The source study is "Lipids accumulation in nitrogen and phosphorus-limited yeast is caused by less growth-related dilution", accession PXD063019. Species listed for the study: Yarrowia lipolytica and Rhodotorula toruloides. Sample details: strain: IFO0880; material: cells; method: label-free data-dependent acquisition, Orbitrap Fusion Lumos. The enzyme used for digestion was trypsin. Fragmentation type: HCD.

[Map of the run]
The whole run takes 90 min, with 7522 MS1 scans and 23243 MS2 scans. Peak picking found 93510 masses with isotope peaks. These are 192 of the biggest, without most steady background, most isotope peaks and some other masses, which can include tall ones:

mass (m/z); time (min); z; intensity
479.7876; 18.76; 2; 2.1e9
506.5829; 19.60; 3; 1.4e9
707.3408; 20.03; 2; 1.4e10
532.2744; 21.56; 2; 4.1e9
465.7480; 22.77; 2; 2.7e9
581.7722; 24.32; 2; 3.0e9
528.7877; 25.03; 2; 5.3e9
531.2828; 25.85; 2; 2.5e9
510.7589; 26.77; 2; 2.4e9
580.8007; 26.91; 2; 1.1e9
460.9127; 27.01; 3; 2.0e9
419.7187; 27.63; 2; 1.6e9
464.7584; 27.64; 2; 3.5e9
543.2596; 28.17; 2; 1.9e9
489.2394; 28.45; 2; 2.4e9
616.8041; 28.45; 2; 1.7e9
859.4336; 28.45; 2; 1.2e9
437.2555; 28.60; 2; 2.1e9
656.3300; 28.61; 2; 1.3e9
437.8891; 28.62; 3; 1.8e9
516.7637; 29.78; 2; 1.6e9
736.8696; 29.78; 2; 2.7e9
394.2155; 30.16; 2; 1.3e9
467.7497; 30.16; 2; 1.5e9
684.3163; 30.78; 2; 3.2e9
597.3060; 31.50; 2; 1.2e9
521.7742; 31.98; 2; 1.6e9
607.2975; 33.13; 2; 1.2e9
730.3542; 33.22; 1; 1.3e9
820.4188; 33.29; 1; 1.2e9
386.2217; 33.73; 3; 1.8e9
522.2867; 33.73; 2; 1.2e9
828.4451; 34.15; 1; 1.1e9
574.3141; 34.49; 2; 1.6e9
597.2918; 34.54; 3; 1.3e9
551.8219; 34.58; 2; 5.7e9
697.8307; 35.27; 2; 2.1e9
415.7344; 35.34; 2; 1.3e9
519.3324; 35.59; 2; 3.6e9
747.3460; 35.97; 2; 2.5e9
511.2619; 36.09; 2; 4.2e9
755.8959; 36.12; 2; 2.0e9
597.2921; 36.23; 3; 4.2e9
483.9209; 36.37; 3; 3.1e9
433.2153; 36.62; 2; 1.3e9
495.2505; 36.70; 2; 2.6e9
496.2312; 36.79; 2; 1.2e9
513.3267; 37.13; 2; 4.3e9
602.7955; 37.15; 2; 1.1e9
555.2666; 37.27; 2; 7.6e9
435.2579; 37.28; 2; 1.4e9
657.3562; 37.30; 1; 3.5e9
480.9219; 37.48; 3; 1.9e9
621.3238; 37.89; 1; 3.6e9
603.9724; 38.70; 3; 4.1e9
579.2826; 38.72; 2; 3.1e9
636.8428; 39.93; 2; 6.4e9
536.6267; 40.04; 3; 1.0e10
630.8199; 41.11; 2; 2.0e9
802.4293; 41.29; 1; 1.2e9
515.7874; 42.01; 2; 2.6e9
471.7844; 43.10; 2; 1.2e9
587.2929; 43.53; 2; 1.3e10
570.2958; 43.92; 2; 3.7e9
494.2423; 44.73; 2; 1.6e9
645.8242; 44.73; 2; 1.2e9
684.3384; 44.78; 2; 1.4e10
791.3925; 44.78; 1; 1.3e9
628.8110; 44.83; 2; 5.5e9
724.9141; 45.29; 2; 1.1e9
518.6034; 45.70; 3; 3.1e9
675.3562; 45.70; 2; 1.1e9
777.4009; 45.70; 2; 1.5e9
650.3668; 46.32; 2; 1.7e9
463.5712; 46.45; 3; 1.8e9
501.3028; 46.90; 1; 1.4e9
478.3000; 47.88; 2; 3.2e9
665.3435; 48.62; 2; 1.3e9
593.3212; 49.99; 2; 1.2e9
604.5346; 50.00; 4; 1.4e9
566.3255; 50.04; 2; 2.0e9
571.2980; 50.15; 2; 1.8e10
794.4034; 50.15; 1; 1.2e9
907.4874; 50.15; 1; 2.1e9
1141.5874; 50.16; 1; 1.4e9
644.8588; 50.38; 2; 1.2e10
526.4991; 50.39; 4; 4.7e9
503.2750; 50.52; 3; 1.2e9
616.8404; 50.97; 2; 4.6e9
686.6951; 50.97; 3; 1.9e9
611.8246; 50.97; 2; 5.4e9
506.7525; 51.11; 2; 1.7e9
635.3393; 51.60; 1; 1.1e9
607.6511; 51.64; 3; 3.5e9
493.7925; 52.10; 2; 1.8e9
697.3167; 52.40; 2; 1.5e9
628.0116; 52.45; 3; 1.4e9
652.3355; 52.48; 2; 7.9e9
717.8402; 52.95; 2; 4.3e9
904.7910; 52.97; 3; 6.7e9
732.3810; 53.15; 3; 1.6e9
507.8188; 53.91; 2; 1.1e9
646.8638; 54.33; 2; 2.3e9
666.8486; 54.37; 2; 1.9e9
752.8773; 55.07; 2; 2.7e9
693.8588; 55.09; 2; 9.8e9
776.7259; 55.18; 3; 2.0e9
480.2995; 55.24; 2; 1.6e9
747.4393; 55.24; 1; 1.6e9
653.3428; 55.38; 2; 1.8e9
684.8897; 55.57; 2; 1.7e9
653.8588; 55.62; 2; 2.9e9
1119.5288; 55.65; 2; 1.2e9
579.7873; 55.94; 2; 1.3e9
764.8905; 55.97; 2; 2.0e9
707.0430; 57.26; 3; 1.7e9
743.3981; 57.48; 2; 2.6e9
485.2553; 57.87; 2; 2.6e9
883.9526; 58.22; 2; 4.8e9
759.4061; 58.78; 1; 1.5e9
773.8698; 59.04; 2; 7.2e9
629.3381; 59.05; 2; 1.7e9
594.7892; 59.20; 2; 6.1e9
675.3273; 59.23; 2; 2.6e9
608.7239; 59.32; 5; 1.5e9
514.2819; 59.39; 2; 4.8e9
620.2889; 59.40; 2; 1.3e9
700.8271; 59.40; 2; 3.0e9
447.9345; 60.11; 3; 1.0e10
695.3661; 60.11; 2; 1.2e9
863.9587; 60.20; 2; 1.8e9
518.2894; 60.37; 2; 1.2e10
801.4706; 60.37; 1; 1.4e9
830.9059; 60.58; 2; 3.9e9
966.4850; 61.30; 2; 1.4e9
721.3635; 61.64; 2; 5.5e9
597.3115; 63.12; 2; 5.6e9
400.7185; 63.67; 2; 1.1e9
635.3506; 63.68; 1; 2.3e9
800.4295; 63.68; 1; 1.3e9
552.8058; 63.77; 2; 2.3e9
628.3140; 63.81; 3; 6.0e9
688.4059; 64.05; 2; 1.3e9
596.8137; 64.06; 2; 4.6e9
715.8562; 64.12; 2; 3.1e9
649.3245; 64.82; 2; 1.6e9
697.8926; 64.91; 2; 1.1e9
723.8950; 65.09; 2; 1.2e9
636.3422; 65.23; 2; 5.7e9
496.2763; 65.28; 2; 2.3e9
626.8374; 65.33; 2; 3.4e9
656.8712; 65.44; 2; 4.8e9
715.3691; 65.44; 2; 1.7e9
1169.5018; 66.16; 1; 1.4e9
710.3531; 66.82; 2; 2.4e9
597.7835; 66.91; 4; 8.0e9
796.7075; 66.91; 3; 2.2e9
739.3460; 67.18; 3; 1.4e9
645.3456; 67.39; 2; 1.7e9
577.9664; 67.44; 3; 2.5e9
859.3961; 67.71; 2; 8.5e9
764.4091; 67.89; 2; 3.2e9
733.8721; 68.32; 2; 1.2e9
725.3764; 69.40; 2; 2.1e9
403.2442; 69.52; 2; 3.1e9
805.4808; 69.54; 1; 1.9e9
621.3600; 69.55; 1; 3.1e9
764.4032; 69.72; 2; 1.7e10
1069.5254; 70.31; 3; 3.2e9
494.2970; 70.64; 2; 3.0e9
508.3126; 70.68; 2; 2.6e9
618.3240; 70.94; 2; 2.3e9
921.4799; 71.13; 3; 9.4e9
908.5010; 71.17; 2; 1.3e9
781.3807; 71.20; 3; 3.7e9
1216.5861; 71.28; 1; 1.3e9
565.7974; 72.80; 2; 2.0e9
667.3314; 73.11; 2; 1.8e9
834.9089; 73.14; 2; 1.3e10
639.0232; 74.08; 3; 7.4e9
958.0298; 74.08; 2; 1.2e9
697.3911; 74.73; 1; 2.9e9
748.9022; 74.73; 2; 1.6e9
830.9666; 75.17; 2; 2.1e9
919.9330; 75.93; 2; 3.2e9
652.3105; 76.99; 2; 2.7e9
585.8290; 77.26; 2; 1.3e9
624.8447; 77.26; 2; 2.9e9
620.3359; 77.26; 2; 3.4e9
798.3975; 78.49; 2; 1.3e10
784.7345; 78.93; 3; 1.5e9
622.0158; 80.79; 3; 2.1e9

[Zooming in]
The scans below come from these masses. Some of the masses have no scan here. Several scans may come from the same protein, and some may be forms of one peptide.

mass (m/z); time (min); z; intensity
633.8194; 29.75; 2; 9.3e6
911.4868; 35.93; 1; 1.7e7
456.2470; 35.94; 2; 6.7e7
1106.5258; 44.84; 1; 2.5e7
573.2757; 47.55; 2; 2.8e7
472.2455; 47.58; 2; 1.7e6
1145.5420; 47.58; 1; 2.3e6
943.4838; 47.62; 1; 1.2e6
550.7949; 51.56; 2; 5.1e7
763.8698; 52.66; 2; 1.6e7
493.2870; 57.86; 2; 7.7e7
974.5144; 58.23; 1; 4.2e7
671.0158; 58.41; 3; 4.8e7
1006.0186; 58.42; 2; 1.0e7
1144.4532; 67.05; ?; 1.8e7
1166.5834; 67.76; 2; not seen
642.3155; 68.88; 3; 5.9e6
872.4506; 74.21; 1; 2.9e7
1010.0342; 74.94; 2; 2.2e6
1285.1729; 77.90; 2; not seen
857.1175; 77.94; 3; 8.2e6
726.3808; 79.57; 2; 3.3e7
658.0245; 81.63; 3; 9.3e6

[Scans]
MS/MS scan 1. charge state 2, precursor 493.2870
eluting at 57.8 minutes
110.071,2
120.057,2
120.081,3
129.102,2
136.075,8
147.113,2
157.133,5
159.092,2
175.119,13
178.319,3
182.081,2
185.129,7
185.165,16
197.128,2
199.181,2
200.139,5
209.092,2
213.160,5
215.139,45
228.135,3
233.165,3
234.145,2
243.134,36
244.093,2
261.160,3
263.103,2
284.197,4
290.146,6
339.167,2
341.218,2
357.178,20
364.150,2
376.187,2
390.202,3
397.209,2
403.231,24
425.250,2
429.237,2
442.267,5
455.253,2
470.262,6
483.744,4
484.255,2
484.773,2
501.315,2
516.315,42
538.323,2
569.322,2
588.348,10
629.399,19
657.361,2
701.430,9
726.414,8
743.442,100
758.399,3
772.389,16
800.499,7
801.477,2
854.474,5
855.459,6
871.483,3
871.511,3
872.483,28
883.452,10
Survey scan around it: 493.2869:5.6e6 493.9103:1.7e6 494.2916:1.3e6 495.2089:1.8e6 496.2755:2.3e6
Hits:
  LENLLLDR (prob. 0.98)
Annotation: y_1 at 175.119 | y_2 at 290.146 | y_3 at 403.231 | y_4 at 516.315 | y_5 at 629.399 | y_6 at 743.442 | y_7 at 872.483 | b_2 at 243.134 | b_3 at 357.178 | b_4 at 470.262 | y_6-NH3 at 726.414 | y_7-H2O at 854.474 | y_7-NH3 at 855.459 | b_3-H2O at 339.167 | a_2 at 215.139 | a_4 at 442.267 | precursor-NH3++ at 484.773 | int. NL-CO at 200.139 | int. NL at 228.135 | int. EN at 244.093 | int. NLL at 341.218

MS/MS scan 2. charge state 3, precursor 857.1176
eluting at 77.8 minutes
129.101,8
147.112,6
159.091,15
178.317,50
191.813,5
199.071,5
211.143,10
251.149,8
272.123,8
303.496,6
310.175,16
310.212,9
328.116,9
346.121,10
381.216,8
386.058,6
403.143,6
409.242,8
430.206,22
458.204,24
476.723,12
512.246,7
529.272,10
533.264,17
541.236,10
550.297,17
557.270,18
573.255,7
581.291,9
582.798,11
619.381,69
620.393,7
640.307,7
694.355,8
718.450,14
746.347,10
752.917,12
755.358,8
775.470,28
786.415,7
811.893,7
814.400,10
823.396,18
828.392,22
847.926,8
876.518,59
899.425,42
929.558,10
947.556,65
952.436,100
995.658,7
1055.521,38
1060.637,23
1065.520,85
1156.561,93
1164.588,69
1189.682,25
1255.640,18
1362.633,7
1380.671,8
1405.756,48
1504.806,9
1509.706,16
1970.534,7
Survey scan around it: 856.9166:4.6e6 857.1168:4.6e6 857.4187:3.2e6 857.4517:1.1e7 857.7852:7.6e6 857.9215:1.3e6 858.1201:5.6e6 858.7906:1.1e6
Hits:
  HLEGLSGEEIVN(deam)TELATGVPIVYK (prob. 0.98)
Annotation: y_1 at 147.112 | y_2 at 310.175 | y_3 at 409.242 | y_5 at 619.381 | y_6 at 718.450 | y_7 at 775.470 | y_8 at 876.518 | y_9 at 947.556 | y_10 at 1060.637 | y_11 at 1189.682 | y_13 at 1405.756 | y_14++ at 752.917 | b_2 at 251.149 | b_5 at 550.297 | b_7 at 694.355 | b_8 at 823.396 | b_9 at 952.436 | b_9++ at 476.723 | b_10 at 1065.520 | b_10++ at 533.264 | b_11 at 1164.588 | b_11++ at 582.798 | b_12++ at 640.307 | b_13 at 1380.671 | b_14 at 1509.706 | b_14++ at 755.358 | b_15++ at 811.893 | y_1-H2O at 129.101 | b_14-H2O++ at 746.347 | int. PI at 211.143 | int. VPI at 310.212 | int. SGEE at 403.143

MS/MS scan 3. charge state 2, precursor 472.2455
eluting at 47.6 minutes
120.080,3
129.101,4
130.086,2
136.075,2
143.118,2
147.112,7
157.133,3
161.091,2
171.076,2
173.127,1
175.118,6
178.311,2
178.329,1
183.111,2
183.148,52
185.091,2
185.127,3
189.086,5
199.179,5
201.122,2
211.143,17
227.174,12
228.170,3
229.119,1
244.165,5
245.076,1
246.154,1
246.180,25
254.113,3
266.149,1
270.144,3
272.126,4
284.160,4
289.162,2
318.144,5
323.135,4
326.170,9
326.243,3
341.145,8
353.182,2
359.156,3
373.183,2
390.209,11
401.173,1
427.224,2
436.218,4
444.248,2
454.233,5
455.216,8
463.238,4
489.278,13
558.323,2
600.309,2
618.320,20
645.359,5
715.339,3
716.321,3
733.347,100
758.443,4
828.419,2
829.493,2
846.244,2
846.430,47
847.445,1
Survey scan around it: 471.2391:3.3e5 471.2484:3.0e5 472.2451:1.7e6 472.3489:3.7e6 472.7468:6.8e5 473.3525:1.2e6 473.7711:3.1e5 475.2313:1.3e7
Hits:
  PLDEVTNR (prob. 0.99)
Annotation: y_1 at 175.118 | y_2 at 289.162 | y_3 at 390.209 | y_4 at 489.278 | y_5 at 618.320 | y_6 at 733.347 | y_7 at 846.430 | b_2 at 211.143 | b_3 at 326.170 | b_4 at 455.216 | y_3-NH3 at 373.183 | y_5-H2O at 600.309 | y_6-H2O at 715.339 | y_6-NH3 at 716.321 | y_7-H2O at 828.419 | a_2 at 183.148 | precursor-H2O++ at 463.238 | int. VT-CO at 173.127 | int. VT-H2O at 183.111 | int. VT at 201.122 | int. LD at 229.119 | int. DE at 245.076

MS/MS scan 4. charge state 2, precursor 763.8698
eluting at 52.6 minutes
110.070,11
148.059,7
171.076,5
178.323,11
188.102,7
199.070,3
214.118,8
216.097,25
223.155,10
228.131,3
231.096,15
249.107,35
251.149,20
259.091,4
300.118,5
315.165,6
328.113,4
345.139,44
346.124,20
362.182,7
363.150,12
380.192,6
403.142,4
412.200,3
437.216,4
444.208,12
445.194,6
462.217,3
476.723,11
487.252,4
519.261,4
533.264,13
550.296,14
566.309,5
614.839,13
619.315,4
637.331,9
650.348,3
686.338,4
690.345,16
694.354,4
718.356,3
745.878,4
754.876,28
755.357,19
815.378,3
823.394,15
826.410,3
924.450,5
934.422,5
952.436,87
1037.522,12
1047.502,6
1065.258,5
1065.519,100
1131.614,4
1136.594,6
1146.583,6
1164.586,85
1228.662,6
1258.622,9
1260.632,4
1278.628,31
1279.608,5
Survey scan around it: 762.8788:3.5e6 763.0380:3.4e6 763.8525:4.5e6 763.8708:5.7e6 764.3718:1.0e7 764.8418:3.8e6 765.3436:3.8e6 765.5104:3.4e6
Compared with scan 2, the neutral mass is about 1042.61 Da lighter. Shared peaks include that scan's b_5, b_7, b_8, b_9, b_9++, b_10, b_10++ and b_11. Shifted by that mass: scan 2's y_13 to 363.150 (y_3 here).
Hits:
  HLEGLSGEEIVNTE (prob. 0.99)
Annotation: y_1 at 148.059 | y_2 at 249.107 | y_3 at 363.150 | y_4 at 462.217 | b_2 at 251.149 | b_3 at 380.192 | b_4 at 437.216 | b_5 at 550.296 | b_6 at 637.331 | b_7 at 694.354 | b_8 at 823.394 | b_8++ at 412.200 | b_9 at 952.436 | b_9++ at 476.723 | b_10 at 1065.519 | b_10++ at 533.264 | b_11 at 1164.586 | b_12 at 1278.628 | b_13++ at 690.345 | y_2-H2O at 231.096 | y_3-H2O at 345.139 | y_3-NH3 at 346.124 | y_4-H2O at 444.208 | y_4-NH3 at 445.194 | y_6-H2O at 686.338 | y_7-H2O at 815.378 | b_3-H2O at 362.182 | b_6-H2O at 619.315 | b_9-H2O at 934.422 | b_10-H2O at 1047.502 | b_11-H2O at 1146.583 | b_12-H2O at 1260.632 | a_2 at 223.155 | a_10 at 1037.522 | a_11 at 1136.594 | precursor-NH3++ at 755.357 | int. NT-CO at 188.102 | int. VN at 214.118 | int. NT at 216.097 | int. EE at 259.091 | int. VNT at 315.165 | int. SGEE at 403.142 | immonium H at 110.070

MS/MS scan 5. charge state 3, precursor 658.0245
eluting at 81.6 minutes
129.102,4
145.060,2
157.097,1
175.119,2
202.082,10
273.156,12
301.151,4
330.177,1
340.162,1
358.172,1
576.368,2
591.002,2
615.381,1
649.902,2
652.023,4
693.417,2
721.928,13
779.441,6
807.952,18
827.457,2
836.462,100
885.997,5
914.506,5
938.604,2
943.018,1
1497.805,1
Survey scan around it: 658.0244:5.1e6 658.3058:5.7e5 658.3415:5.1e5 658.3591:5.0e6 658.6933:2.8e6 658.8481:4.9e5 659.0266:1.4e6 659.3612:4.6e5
Hits:
  SGGVGGDGSFGRPLLVILDR (prob. 0.99)
Annotation: y_1 at 175.119 | y_5 at 615.381 | y_8 at 938.604 | y_10++ at 576.368 | y_11++ at 649.902 | y_12++ at 693.417 | y_13++ at 721.928 | y_14++ at 779.441 | y_15++ at 807.952 | y_16++ at 836.462 | y_17++ at 885.997 | y_17+++ at 591.002 | y_18++ at 914.506 | y_19++ at 943.018 | b_2 at 145.060 | b_3 at 202.082 | b_4 at 301.151 | b_5 at 358.172 | y_16-H2O++ at 827.457 | b_5-H2O at 340.162 | a_4 at 273.156 | a_5 at 330.177 | precursor-H2O+++ at 652.023 | int. GV-CO at 129.102 | int. GV at 157.097

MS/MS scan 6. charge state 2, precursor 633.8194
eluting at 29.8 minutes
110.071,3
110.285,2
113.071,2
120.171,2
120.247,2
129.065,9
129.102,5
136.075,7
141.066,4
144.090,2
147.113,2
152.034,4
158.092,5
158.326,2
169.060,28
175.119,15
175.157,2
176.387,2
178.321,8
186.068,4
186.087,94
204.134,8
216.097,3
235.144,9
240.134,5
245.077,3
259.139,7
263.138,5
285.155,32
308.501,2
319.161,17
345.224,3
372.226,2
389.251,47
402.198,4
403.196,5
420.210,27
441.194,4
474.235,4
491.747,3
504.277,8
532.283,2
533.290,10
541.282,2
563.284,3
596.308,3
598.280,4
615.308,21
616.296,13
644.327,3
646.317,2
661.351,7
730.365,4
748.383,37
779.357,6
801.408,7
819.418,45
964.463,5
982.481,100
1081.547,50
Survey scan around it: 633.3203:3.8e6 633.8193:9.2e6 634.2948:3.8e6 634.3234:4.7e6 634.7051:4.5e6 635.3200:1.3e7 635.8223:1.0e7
Hits:
  GQVYASQITDGK (prob. 0.99)
Annotation: y_1 at 147.113 | y_2 at 204.134 | y_3 at 319.161 | y_4 at 420.210 | y_5 at 533.290 | y_6 at 661.351 | y_7 at 748.383 | y_8 at 819.418 | y_9 at 982.481 | y_9++ at 491.747 | y_10 at 1081.547 | y_10++ at 541.282 | b_2 at 186.087 | b_3 at 285.155 | y_1-H2O at 129.102 | y_4-H2O at 402.198 | y_6-NH3 at 644.327 | y_7-H2O at 730.365 | y_8-H2O at 801.408 | y_9-H2O at 964.463 | y_11-H2O++ at 596.308 | b_2-NH3 at 169.060 | a_2 at 158.092 | int. SQ at 216.097 | int. VY-CO at 235.144 | int. VY at 263.138 | immonium Y at 136.075

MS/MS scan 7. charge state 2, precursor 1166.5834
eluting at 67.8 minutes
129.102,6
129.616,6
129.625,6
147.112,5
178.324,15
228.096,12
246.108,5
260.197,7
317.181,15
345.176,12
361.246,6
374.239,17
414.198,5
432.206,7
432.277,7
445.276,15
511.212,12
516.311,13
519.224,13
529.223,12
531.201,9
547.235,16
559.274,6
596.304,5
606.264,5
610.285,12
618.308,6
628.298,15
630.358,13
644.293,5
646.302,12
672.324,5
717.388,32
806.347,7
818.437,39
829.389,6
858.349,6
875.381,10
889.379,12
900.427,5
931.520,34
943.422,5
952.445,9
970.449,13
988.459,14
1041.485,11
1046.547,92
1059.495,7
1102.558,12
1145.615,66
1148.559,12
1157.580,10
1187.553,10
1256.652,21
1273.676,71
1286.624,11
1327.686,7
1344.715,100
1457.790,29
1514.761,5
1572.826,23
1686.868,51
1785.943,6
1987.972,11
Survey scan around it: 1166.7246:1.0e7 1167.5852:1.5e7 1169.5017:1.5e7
Hits:
  STGVSDVNDLAQVDLTSNAANLK (prob. 0.99)
Annotation: y_1 at 147.112 | y_2 at 260.197 | y_3 at 374.239 | y_4 at 445.276 | y_5 at 516.311 | y_6 at 630.358 | y_7 at 717.388 | y_8 at 818.437 | y_9 at 931.520 | y_10 at 1046.547 | y_11 at 1145.615 | y_12 at 1273.676 | y_13 at 1344.715 | y_14 at 1457.790 | y_15 at 1572.826 | y_16 at 1686.868 | y_17 at 1785.943 | y_19 at 1987.972 | b_3 at 246.108 | b_4 at 345.176 | b_5 at 432.206 | b_6 at 547.235 | b_7 at 646.302 | b_9 at 875.381 | b_10 at 988.459 | b_11 at 1059.495 | b_12 at 1187.553 | b_13 at 1286.624 | y_1-H2O at 129.102 | y_12-NH3 at 1256.652 | y_13-NH3 at 1327.686 | b_3-H2O at 228.096 | b_5-H2O at 414.198 | b_6-H2O at 529.223 | b_7-H2O at 628.298 | b_9-NH3 at 858.349 | b_10-H2O at 970.449 | b_11-H2O at 1041.485 | a_4 at 317.181 | a_7 at 618.308 | precursor-H2O++ at 1157.580

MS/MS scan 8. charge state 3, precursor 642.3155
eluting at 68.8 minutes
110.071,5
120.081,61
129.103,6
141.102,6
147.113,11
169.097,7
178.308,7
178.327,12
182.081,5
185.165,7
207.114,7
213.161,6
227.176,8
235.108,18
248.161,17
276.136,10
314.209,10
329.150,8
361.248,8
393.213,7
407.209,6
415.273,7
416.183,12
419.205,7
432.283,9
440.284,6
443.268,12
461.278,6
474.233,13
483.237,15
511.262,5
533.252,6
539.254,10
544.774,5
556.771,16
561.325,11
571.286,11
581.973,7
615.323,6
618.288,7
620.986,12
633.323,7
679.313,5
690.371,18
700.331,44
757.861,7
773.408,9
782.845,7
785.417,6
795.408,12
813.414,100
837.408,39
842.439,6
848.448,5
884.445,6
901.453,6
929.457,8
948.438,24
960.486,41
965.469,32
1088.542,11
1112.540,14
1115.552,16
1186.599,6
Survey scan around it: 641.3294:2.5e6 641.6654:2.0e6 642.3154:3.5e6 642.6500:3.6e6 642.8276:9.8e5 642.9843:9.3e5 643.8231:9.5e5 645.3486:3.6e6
Hits:
  ERGLDELFQM(ox)EEAITK (prob. 0.99)
Annotation: y_1 at 147.113 | y_2 at 248.161 | y_3 at 361.248 | y_4 at 432.283 | y_5 at 561.325 | y_6 at 690.371 | y_7 at 837.408 | y_7++ at 419.205 | y_8 at 965.469 | y_8++ at 483.237 | y_9 at 1112.540 | y_9++ at 556.771 | b_5 at 571.286 | b_6 at 700.331 | b_7 at 813.414 | b_7++ at 407.209 | b_8 at 960.486 | b_9 at 1088.542 | b_9++ at 544.774 | b_10++ at 618.288 | b_13++ at 782.845 | y_1-H2O at 129.103 | y_7-CH4SO at 773.408 | y_8-NH3 at 948.438 | y_8-H2O++ at 474.233 | b_7-H2O at 795.408 | a_7 at 785.417 | precursor-CH4SO+++ at 620.986 | int. FQ at 276.136 | immonium F at 120.081

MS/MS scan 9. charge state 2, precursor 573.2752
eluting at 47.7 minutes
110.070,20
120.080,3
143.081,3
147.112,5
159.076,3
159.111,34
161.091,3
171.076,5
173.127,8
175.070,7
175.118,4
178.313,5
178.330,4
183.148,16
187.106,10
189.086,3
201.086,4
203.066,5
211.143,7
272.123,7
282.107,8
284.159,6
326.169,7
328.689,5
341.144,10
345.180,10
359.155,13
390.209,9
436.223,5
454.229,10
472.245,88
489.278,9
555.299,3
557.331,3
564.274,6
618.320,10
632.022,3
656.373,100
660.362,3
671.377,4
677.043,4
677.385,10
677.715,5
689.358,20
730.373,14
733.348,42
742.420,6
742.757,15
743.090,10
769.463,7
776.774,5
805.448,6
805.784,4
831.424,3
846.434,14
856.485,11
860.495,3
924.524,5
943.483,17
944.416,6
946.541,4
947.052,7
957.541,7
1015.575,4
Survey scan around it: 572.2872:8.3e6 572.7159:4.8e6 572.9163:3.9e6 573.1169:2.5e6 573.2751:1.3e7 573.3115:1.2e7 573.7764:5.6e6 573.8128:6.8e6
Relative to scan 3, the neutral mass is about 202.06 Da heavier. The peaks in common include that scan's y_1, y_3, y_4, y_5, y_6 and y_7.
Hits:
  DSPLDEVTNR (prob. 0.99)
Annotation: y_1 at 175.118 | y_3 at 390.209 | y_4 at 489.278 | y_5 at 618.320 | y_6 at 733.348 | y_7 at 846.434 | y_8 at 943.483 | y_8++ at 472.245 | b_2 at 203.066 | b_3-H2O at 282.107 | a_2 at 175.070 | a_3 at 272.123 | precursor-H2O++ at 564.274 | int. PLD at 326.169

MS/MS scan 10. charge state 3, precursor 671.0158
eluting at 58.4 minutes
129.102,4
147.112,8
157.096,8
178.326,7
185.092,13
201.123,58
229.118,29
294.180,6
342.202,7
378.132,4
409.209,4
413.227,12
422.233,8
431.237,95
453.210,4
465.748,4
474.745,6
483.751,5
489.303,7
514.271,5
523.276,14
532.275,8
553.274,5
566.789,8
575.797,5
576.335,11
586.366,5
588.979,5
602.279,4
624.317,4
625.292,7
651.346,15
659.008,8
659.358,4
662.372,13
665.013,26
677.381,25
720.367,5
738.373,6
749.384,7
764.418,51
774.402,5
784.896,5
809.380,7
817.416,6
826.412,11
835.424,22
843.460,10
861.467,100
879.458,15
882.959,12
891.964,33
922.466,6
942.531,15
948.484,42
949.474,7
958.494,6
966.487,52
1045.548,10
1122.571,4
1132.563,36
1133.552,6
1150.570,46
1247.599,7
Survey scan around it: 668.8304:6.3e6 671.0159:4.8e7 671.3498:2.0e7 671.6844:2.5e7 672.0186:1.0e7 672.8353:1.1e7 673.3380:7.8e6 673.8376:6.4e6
Hits:
  DLLTAHIDSPSPSTSSAALK (prob. 0.99)
Annotation: y_1 at 147.112 | y_5 at 489.303 | y_6 at 576.335 | y_7 at 677.381 | y_9 at 861.467 | y_9++ at 431.237 | y_10 at 948.484 | y_10++ at 474.745 | y_11 at 1045.548 | y_11++ at 523.276 | y_12++ at 566.789 | y_13 at 1247.599 | y_15++ at 749.384 | y_16++ at 784.896 | y_17++ at 835.424 | y_18++ at 891.964 | b_2 at 229.118 | b_3 at 342.202 | b_6 at 651.346 | b_7 at 764.418 | b_8 at 879.458 | b_9 at 966.487 | b_9++ at 483.751 | b_10++ at 532.275 | b_11 at 1150.570 | b_11++ at 575.797 | b_12++ at 624.317 | y_1-H2O at 129.102 | y_9-H2O at 843.460 | y_9-H2O++ at 422.233 | y_10-H2O++ at 465.748 | y_11-H2O++ at 514.271 | y_17-H2O++ at 826.412 | y_18-H2O++ at 882.959 | a_2 at 201.123 | a_11 at 1122.571 | precursor-H2O+++ at 665.013 | int. SP-CO at 157.096 | int. SP at 185.092 | int. HIDS at 453.210

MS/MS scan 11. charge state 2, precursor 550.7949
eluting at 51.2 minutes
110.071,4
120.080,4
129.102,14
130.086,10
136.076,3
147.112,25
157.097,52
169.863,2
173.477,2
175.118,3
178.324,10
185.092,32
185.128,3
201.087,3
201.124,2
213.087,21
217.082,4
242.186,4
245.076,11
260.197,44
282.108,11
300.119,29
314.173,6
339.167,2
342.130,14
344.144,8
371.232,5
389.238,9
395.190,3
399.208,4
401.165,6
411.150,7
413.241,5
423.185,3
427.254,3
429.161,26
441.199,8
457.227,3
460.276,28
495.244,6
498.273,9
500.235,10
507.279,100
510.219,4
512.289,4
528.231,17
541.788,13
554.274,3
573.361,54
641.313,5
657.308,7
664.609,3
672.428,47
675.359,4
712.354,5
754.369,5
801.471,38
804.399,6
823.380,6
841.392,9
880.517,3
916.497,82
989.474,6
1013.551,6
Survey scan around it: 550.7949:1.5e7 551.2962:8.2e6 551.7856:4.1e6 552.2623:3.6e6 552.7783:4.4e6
Hits:
  SPDEVIAEIK (prob. 0.99)
Annotation: y_1 at 147.112 | y_2 at 260.197 | y_3 at 389.238 | y_4 at 460.276 | y_5 at 573.361 | y_6 at 672.428 | y_7 at 801.471 | y_8 at 916.497 | y_9 at 1013.551 | y_9++ at 507.279 | b_2 at 185.092 | b_3 at 300.119 | b_4 at 429.161 | b_5 at 528.231 | b_6 at 641.313 | b_7 at 712.354 | b_8 at 841.392 | y_1-H2O at 129.102 | y_1-NH3 at 130.086 | y_2-H2O at 242.186 | y_3-H2O at 371.232 | y_9-H2O++ at 498.273 | b_3-H2O at 282.108 | b_4-H2O at 411.150 | b_5-H2O at 510.219 | b_8-H2O at 823.380 | a_2 at 157.097 | a_4 at 401.165 | a_5 at 500.235 | precursor-H2O++ at 541.788 | int. IA at 185.128 | int. AE at 201.087 | int. PD at 213.087 | int. DE-CO at 217.082 | int. DE at 245.076 | int. IAE at 314.173 | int. PDE at 342.130 | int. DEV at 344.144 | int. EVIA at 413.241 | int. IAEI at 427.254 | int. PDEV at 441.199 | int. DEVI at 457.227

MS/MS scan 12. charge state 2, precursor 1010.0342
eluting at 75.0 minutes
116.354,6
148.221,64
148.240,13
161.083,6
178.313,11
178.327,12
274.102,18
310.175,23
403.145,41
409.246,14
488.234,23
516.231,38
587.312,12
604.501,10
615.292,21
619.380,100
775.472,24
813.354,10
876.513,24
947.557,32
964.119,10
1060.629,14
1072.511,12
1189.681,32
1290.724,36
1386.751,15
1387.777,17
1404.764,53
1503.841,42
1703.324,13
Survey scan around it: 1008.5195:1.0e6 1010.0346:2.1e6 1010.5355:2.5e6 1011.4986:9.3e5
Relative to scan 2, this peptide measures about 550.28 Da lighter. Shared peaks include scan 2's y_2, y_3, y_5, y_7, y_8, y_9, y_10 and y_11.
Hits:
  SGEEIVNTELATGVPIVYK (prob. 0.99)
Annotation: y_2 at 310.175 | y_3 at 409.246 | y_5 at 619.380 | y_7 at 775.472 | y_8 at 876.513 | y_9 at 947.557 | y_10 at 1060.629 | y_11 at 1189.681 | y_12 at 1290.724 | y_13 at 1404.764 | y_14 at 1503.841 | b_3 at 274.102 | b_4 at 403.145 | b_5 at 516.231 | b_6 at 615.292 | b_10 at 1072.511 | y_13-H2O at 1386.751 | b_8-NH3 at 813.354 | a_5 at 488.234

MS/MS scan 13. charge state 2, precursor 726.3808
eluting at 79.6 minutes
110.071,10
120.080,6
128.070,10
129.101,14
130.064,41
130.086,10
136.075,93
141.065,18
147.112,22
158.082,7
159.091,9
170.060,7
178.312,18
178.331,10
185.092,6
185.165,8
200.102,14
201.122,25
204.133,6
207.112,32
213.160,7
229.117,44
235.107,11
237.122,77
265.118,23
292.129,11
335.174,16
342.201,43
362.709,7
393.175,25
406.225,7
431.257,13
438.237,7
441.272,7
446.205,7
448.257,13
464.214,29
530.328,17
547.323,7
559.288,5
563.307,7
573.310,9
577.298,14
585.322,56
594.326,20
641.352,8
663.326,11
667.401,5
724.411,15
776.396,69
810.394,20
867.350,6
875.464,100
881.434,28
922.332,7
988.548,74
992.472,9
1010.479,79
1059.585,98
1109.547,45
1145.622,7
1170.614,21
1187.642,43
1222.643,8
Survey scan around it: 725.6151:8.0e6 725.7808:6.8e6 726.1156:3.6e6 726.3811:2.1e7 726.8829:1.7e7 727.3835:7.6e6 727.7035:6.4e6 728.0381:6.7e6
Hits:
  TYQALVNDVLGMK (prob. 0.99)
Annotation: y_1 at 147.112 | y_3 at 335.174 | y_4 at 448.257 | y_5 at 547.323 | y_7 at 776.396 | y_8 at 875.464 | y_8++ at 438.237 | y_9 at 988.548 | y_10 at 1059.585 | y_11 at 1187.642 | y_11++ at 594.326 | b_2 at 265.118 | b_3 at 393.175 | b_4 at 464.214 | b_5 at 577.298 | y_1-H2O at 129.101 | y_1-NH3 at 130.086 | y_11-NH3 at 1170.614 | y_11-H2O++ at 585.322 | b_4-H2O at 446.205 | b_5-H2O at 559.288 | a_2 at 237.122 | int. LV-CO at 185.165 | int. QA at 200.102 | int. LV at 213.160 | int. YQ at 292.129 | immonium Y at 136.075

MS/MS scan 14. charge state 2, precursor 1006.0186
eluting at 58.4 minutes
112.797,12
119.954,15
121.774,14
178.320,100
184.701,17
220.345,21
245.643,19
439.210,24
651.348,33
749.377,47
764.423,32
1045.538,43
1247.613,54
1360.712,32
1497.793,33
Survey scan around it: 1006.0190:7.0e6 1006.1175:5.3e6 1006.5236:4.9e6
Same neutral mass as scan 10, in a different charge state and at about the same time. The peaks in common include scan 10's b_6, b_7, y_11 and y_15++.
Hits:
  DLLTAHIDSPSPSTSSAALK (prob. 0.90)
Annotation: y_11 at 1045.538 | y_14 at 1360.712 | y_15++ at 749.377 | b_6 at 651.348 | b_7 at 764.423 | b_12 at 1247.613

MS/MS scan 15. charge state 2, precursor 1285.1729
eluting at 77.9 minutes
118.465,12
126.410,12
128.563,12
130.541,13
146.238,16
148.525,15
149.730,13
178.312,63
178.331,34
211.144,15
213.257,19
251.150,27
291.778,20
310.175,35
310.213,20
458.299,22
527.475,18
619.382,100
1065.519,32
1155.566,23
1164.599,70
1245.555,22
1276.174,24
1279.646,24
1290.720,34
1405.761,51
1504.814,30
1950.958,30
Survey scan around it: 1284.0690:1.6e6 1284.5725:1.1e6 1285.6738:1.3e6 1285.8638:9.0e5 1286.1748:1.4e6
The same neutral mass as scan 2, at another charge and at about the same time. The peaks in common include that scan's b_2, b_10, b_11, y_2, y_5 and y_13.
Hits:
  HLEGLSGEEIVN(deam)TELATGVPIVYK (prob. 0.85)
Annotation: y_2 at 310.175 | y_5 at 619.382 | y_12 at 1290.720 | y_13 at 1405.761 | y_14 at 1504.814 | b_2 at 251.150 | b_10 at 1065.519 | b_11 at 1164.599 | b_19 at 1950.958 | precursor-H2O++ at 1276.174 | int. PI at 211.144 | int. VPI at 310.213

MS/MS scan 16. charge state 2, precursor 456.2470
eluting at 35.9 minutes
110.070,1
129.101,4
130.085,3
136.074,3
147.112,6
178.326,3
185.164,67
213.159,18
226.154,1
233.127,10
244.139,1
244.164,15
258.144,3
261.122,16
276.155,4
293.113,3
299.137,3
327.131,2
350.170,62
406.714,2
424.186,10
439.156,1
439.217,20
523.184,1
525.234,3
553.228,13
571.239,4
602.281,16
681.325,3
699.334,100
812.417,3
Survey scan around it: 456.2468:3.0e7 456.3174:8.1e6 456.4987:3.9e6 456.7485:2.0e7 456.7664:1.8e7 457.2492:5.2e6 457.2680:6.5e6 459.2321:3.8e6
Hits:
  VLPYYEK (prob. 0.99)
Annotation: y_1 at 147.112 | y_2 at 276.155 | y_3 at 439.217 | y_4 at 602.281 | y_5 at 699.334 | y_5++ at 350.170 | y_6 at 812.417 | y_6++ at 406.714 | b_2 at 213.159 | y_1-H2O at 129.101 | y_1-NH3 at 130.085 | y_2-H2O at 258.144 | y_5-H2O at 681.325 | a_2 at 185.164 | int. PY-CO at 233.127 | int. PY at 261.122 | int. YE at 293.113 | int. YY-CO at 299.137 | int. YY at 327.131 | int. PYY at 424.186 | int. PYYE at 553.228 | immonium Y at 136.074

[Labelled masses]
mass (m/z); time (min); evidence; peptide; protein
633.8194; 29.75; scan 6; GQVYASQITDGK; a variant or close relative of Golgi transport protein Sly1 (A0A511KGV4)
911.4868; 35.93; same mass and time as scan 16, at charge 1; VLPYYEK; Phosphoglycerate mutase (A0A0K3CRQ8)
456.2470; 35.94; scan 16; VLPYYEK; Phosphoglycerate mutase (A0A0K3CRQ8)
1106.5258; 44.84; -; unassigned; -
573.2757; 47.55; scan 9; DSPLDEVTNR; non-specific serine/threonine protein kinase (A0A0K3CNL3)
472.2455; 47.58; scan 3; PLDEVTNR; non-specific serine/threonine protein kinase (A0A0K3CNL3)
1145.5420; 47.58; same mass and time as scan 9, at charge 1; DSPLDEVTNR; non-specific serine/threonine protein kinase (A0A0K3CNL3)
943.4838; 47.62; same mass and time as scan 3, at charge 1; PLDEVTNR; non-specific serine/threonine protein kinase (A0A0K3CNL3)
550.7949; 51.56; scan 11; SPDEVIAEIK; non-specific serine/threonine protein kinase (A0A0K3CNL3)
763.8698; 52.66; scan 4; HLEGLSGEEIVNTE; Phosphoglycerate mutase (A0A0K3CRQ8)
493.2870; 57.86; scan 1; LENLLLDR; non-specific serine/threonine protein kinase (A0A0K3CNL3)
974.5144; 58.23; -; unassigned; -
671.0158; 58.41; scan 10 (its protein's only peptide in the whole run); DLLTAHIDSPSPSTSSAALK; FGENESH: predicted gene_2.412 protein (A0A0K3C9R3) (rests on one peptide)
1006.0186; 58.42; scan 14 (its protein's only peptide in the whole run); DLLTAHIDSPSPSTSSAALK; FGENESH: predicted gene_2.412 protein (A0A0K3C9R3) (rests on one peptide)
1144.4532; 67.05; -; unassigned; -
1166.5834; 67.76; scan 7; STGVSDVNDLAQVDLTSNAANLK; Golgi transport protein Sly1 (A0A511KGV4)
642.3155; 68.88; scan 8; ERGLDELFQM(ox)EEAITK; Golgi transport protein Sly1 (A0A511KGV4)
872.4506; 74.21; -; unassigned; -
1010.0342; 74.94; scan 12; SGEEIVNTELATGVPIVYK; Phosphoglycerate mutase (A0A0K3CRQ8)
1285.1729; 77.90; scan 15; HLEGLSGEEIVN(deam)TELATGVPIVYK; Phosphoglycerate mutase (A0A0K3CRQ8)
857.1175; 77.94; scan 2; HLEGLSGEEIVN(deam)TELATGVPIVYK; Phosphoglycerate mutase (A0A0K3CRQ8)
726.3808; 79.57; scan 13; TYQALVNDVLGMK; Golgi transport protein Sly1 (A0A511KGV4)
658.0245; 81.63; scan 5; SGGVGGDGSFGRPLLVILDR; a variant or close relative of Golgi transport protein Sly1 (A0A511KGV4)

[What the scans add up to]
- Scans 1, 3, 9 and 11: 4 peptides of non-specific serine/threonine protein kinase (FGENESH: predicted gene_13.264, A0A0K3CNL3). These scans cover residues 372-379, 1042-1051 and 1320-1329 of its 1521 residues.
- Scans 2, 4, 12, 15 and 16: 4 peptides of Phosphoglycerate mutase (FGENESH: predicted gene_11.198, A0A0K3CRQ8). These scans cover residues 140-146 and 173-196 of its 214 residues.
- Scans 5, 6, 7, 8 and 13: 5 peptides of Golgi transport protein Sly1 (Rt10032_c07g3162, A0A511KGV4) or of its close relatives.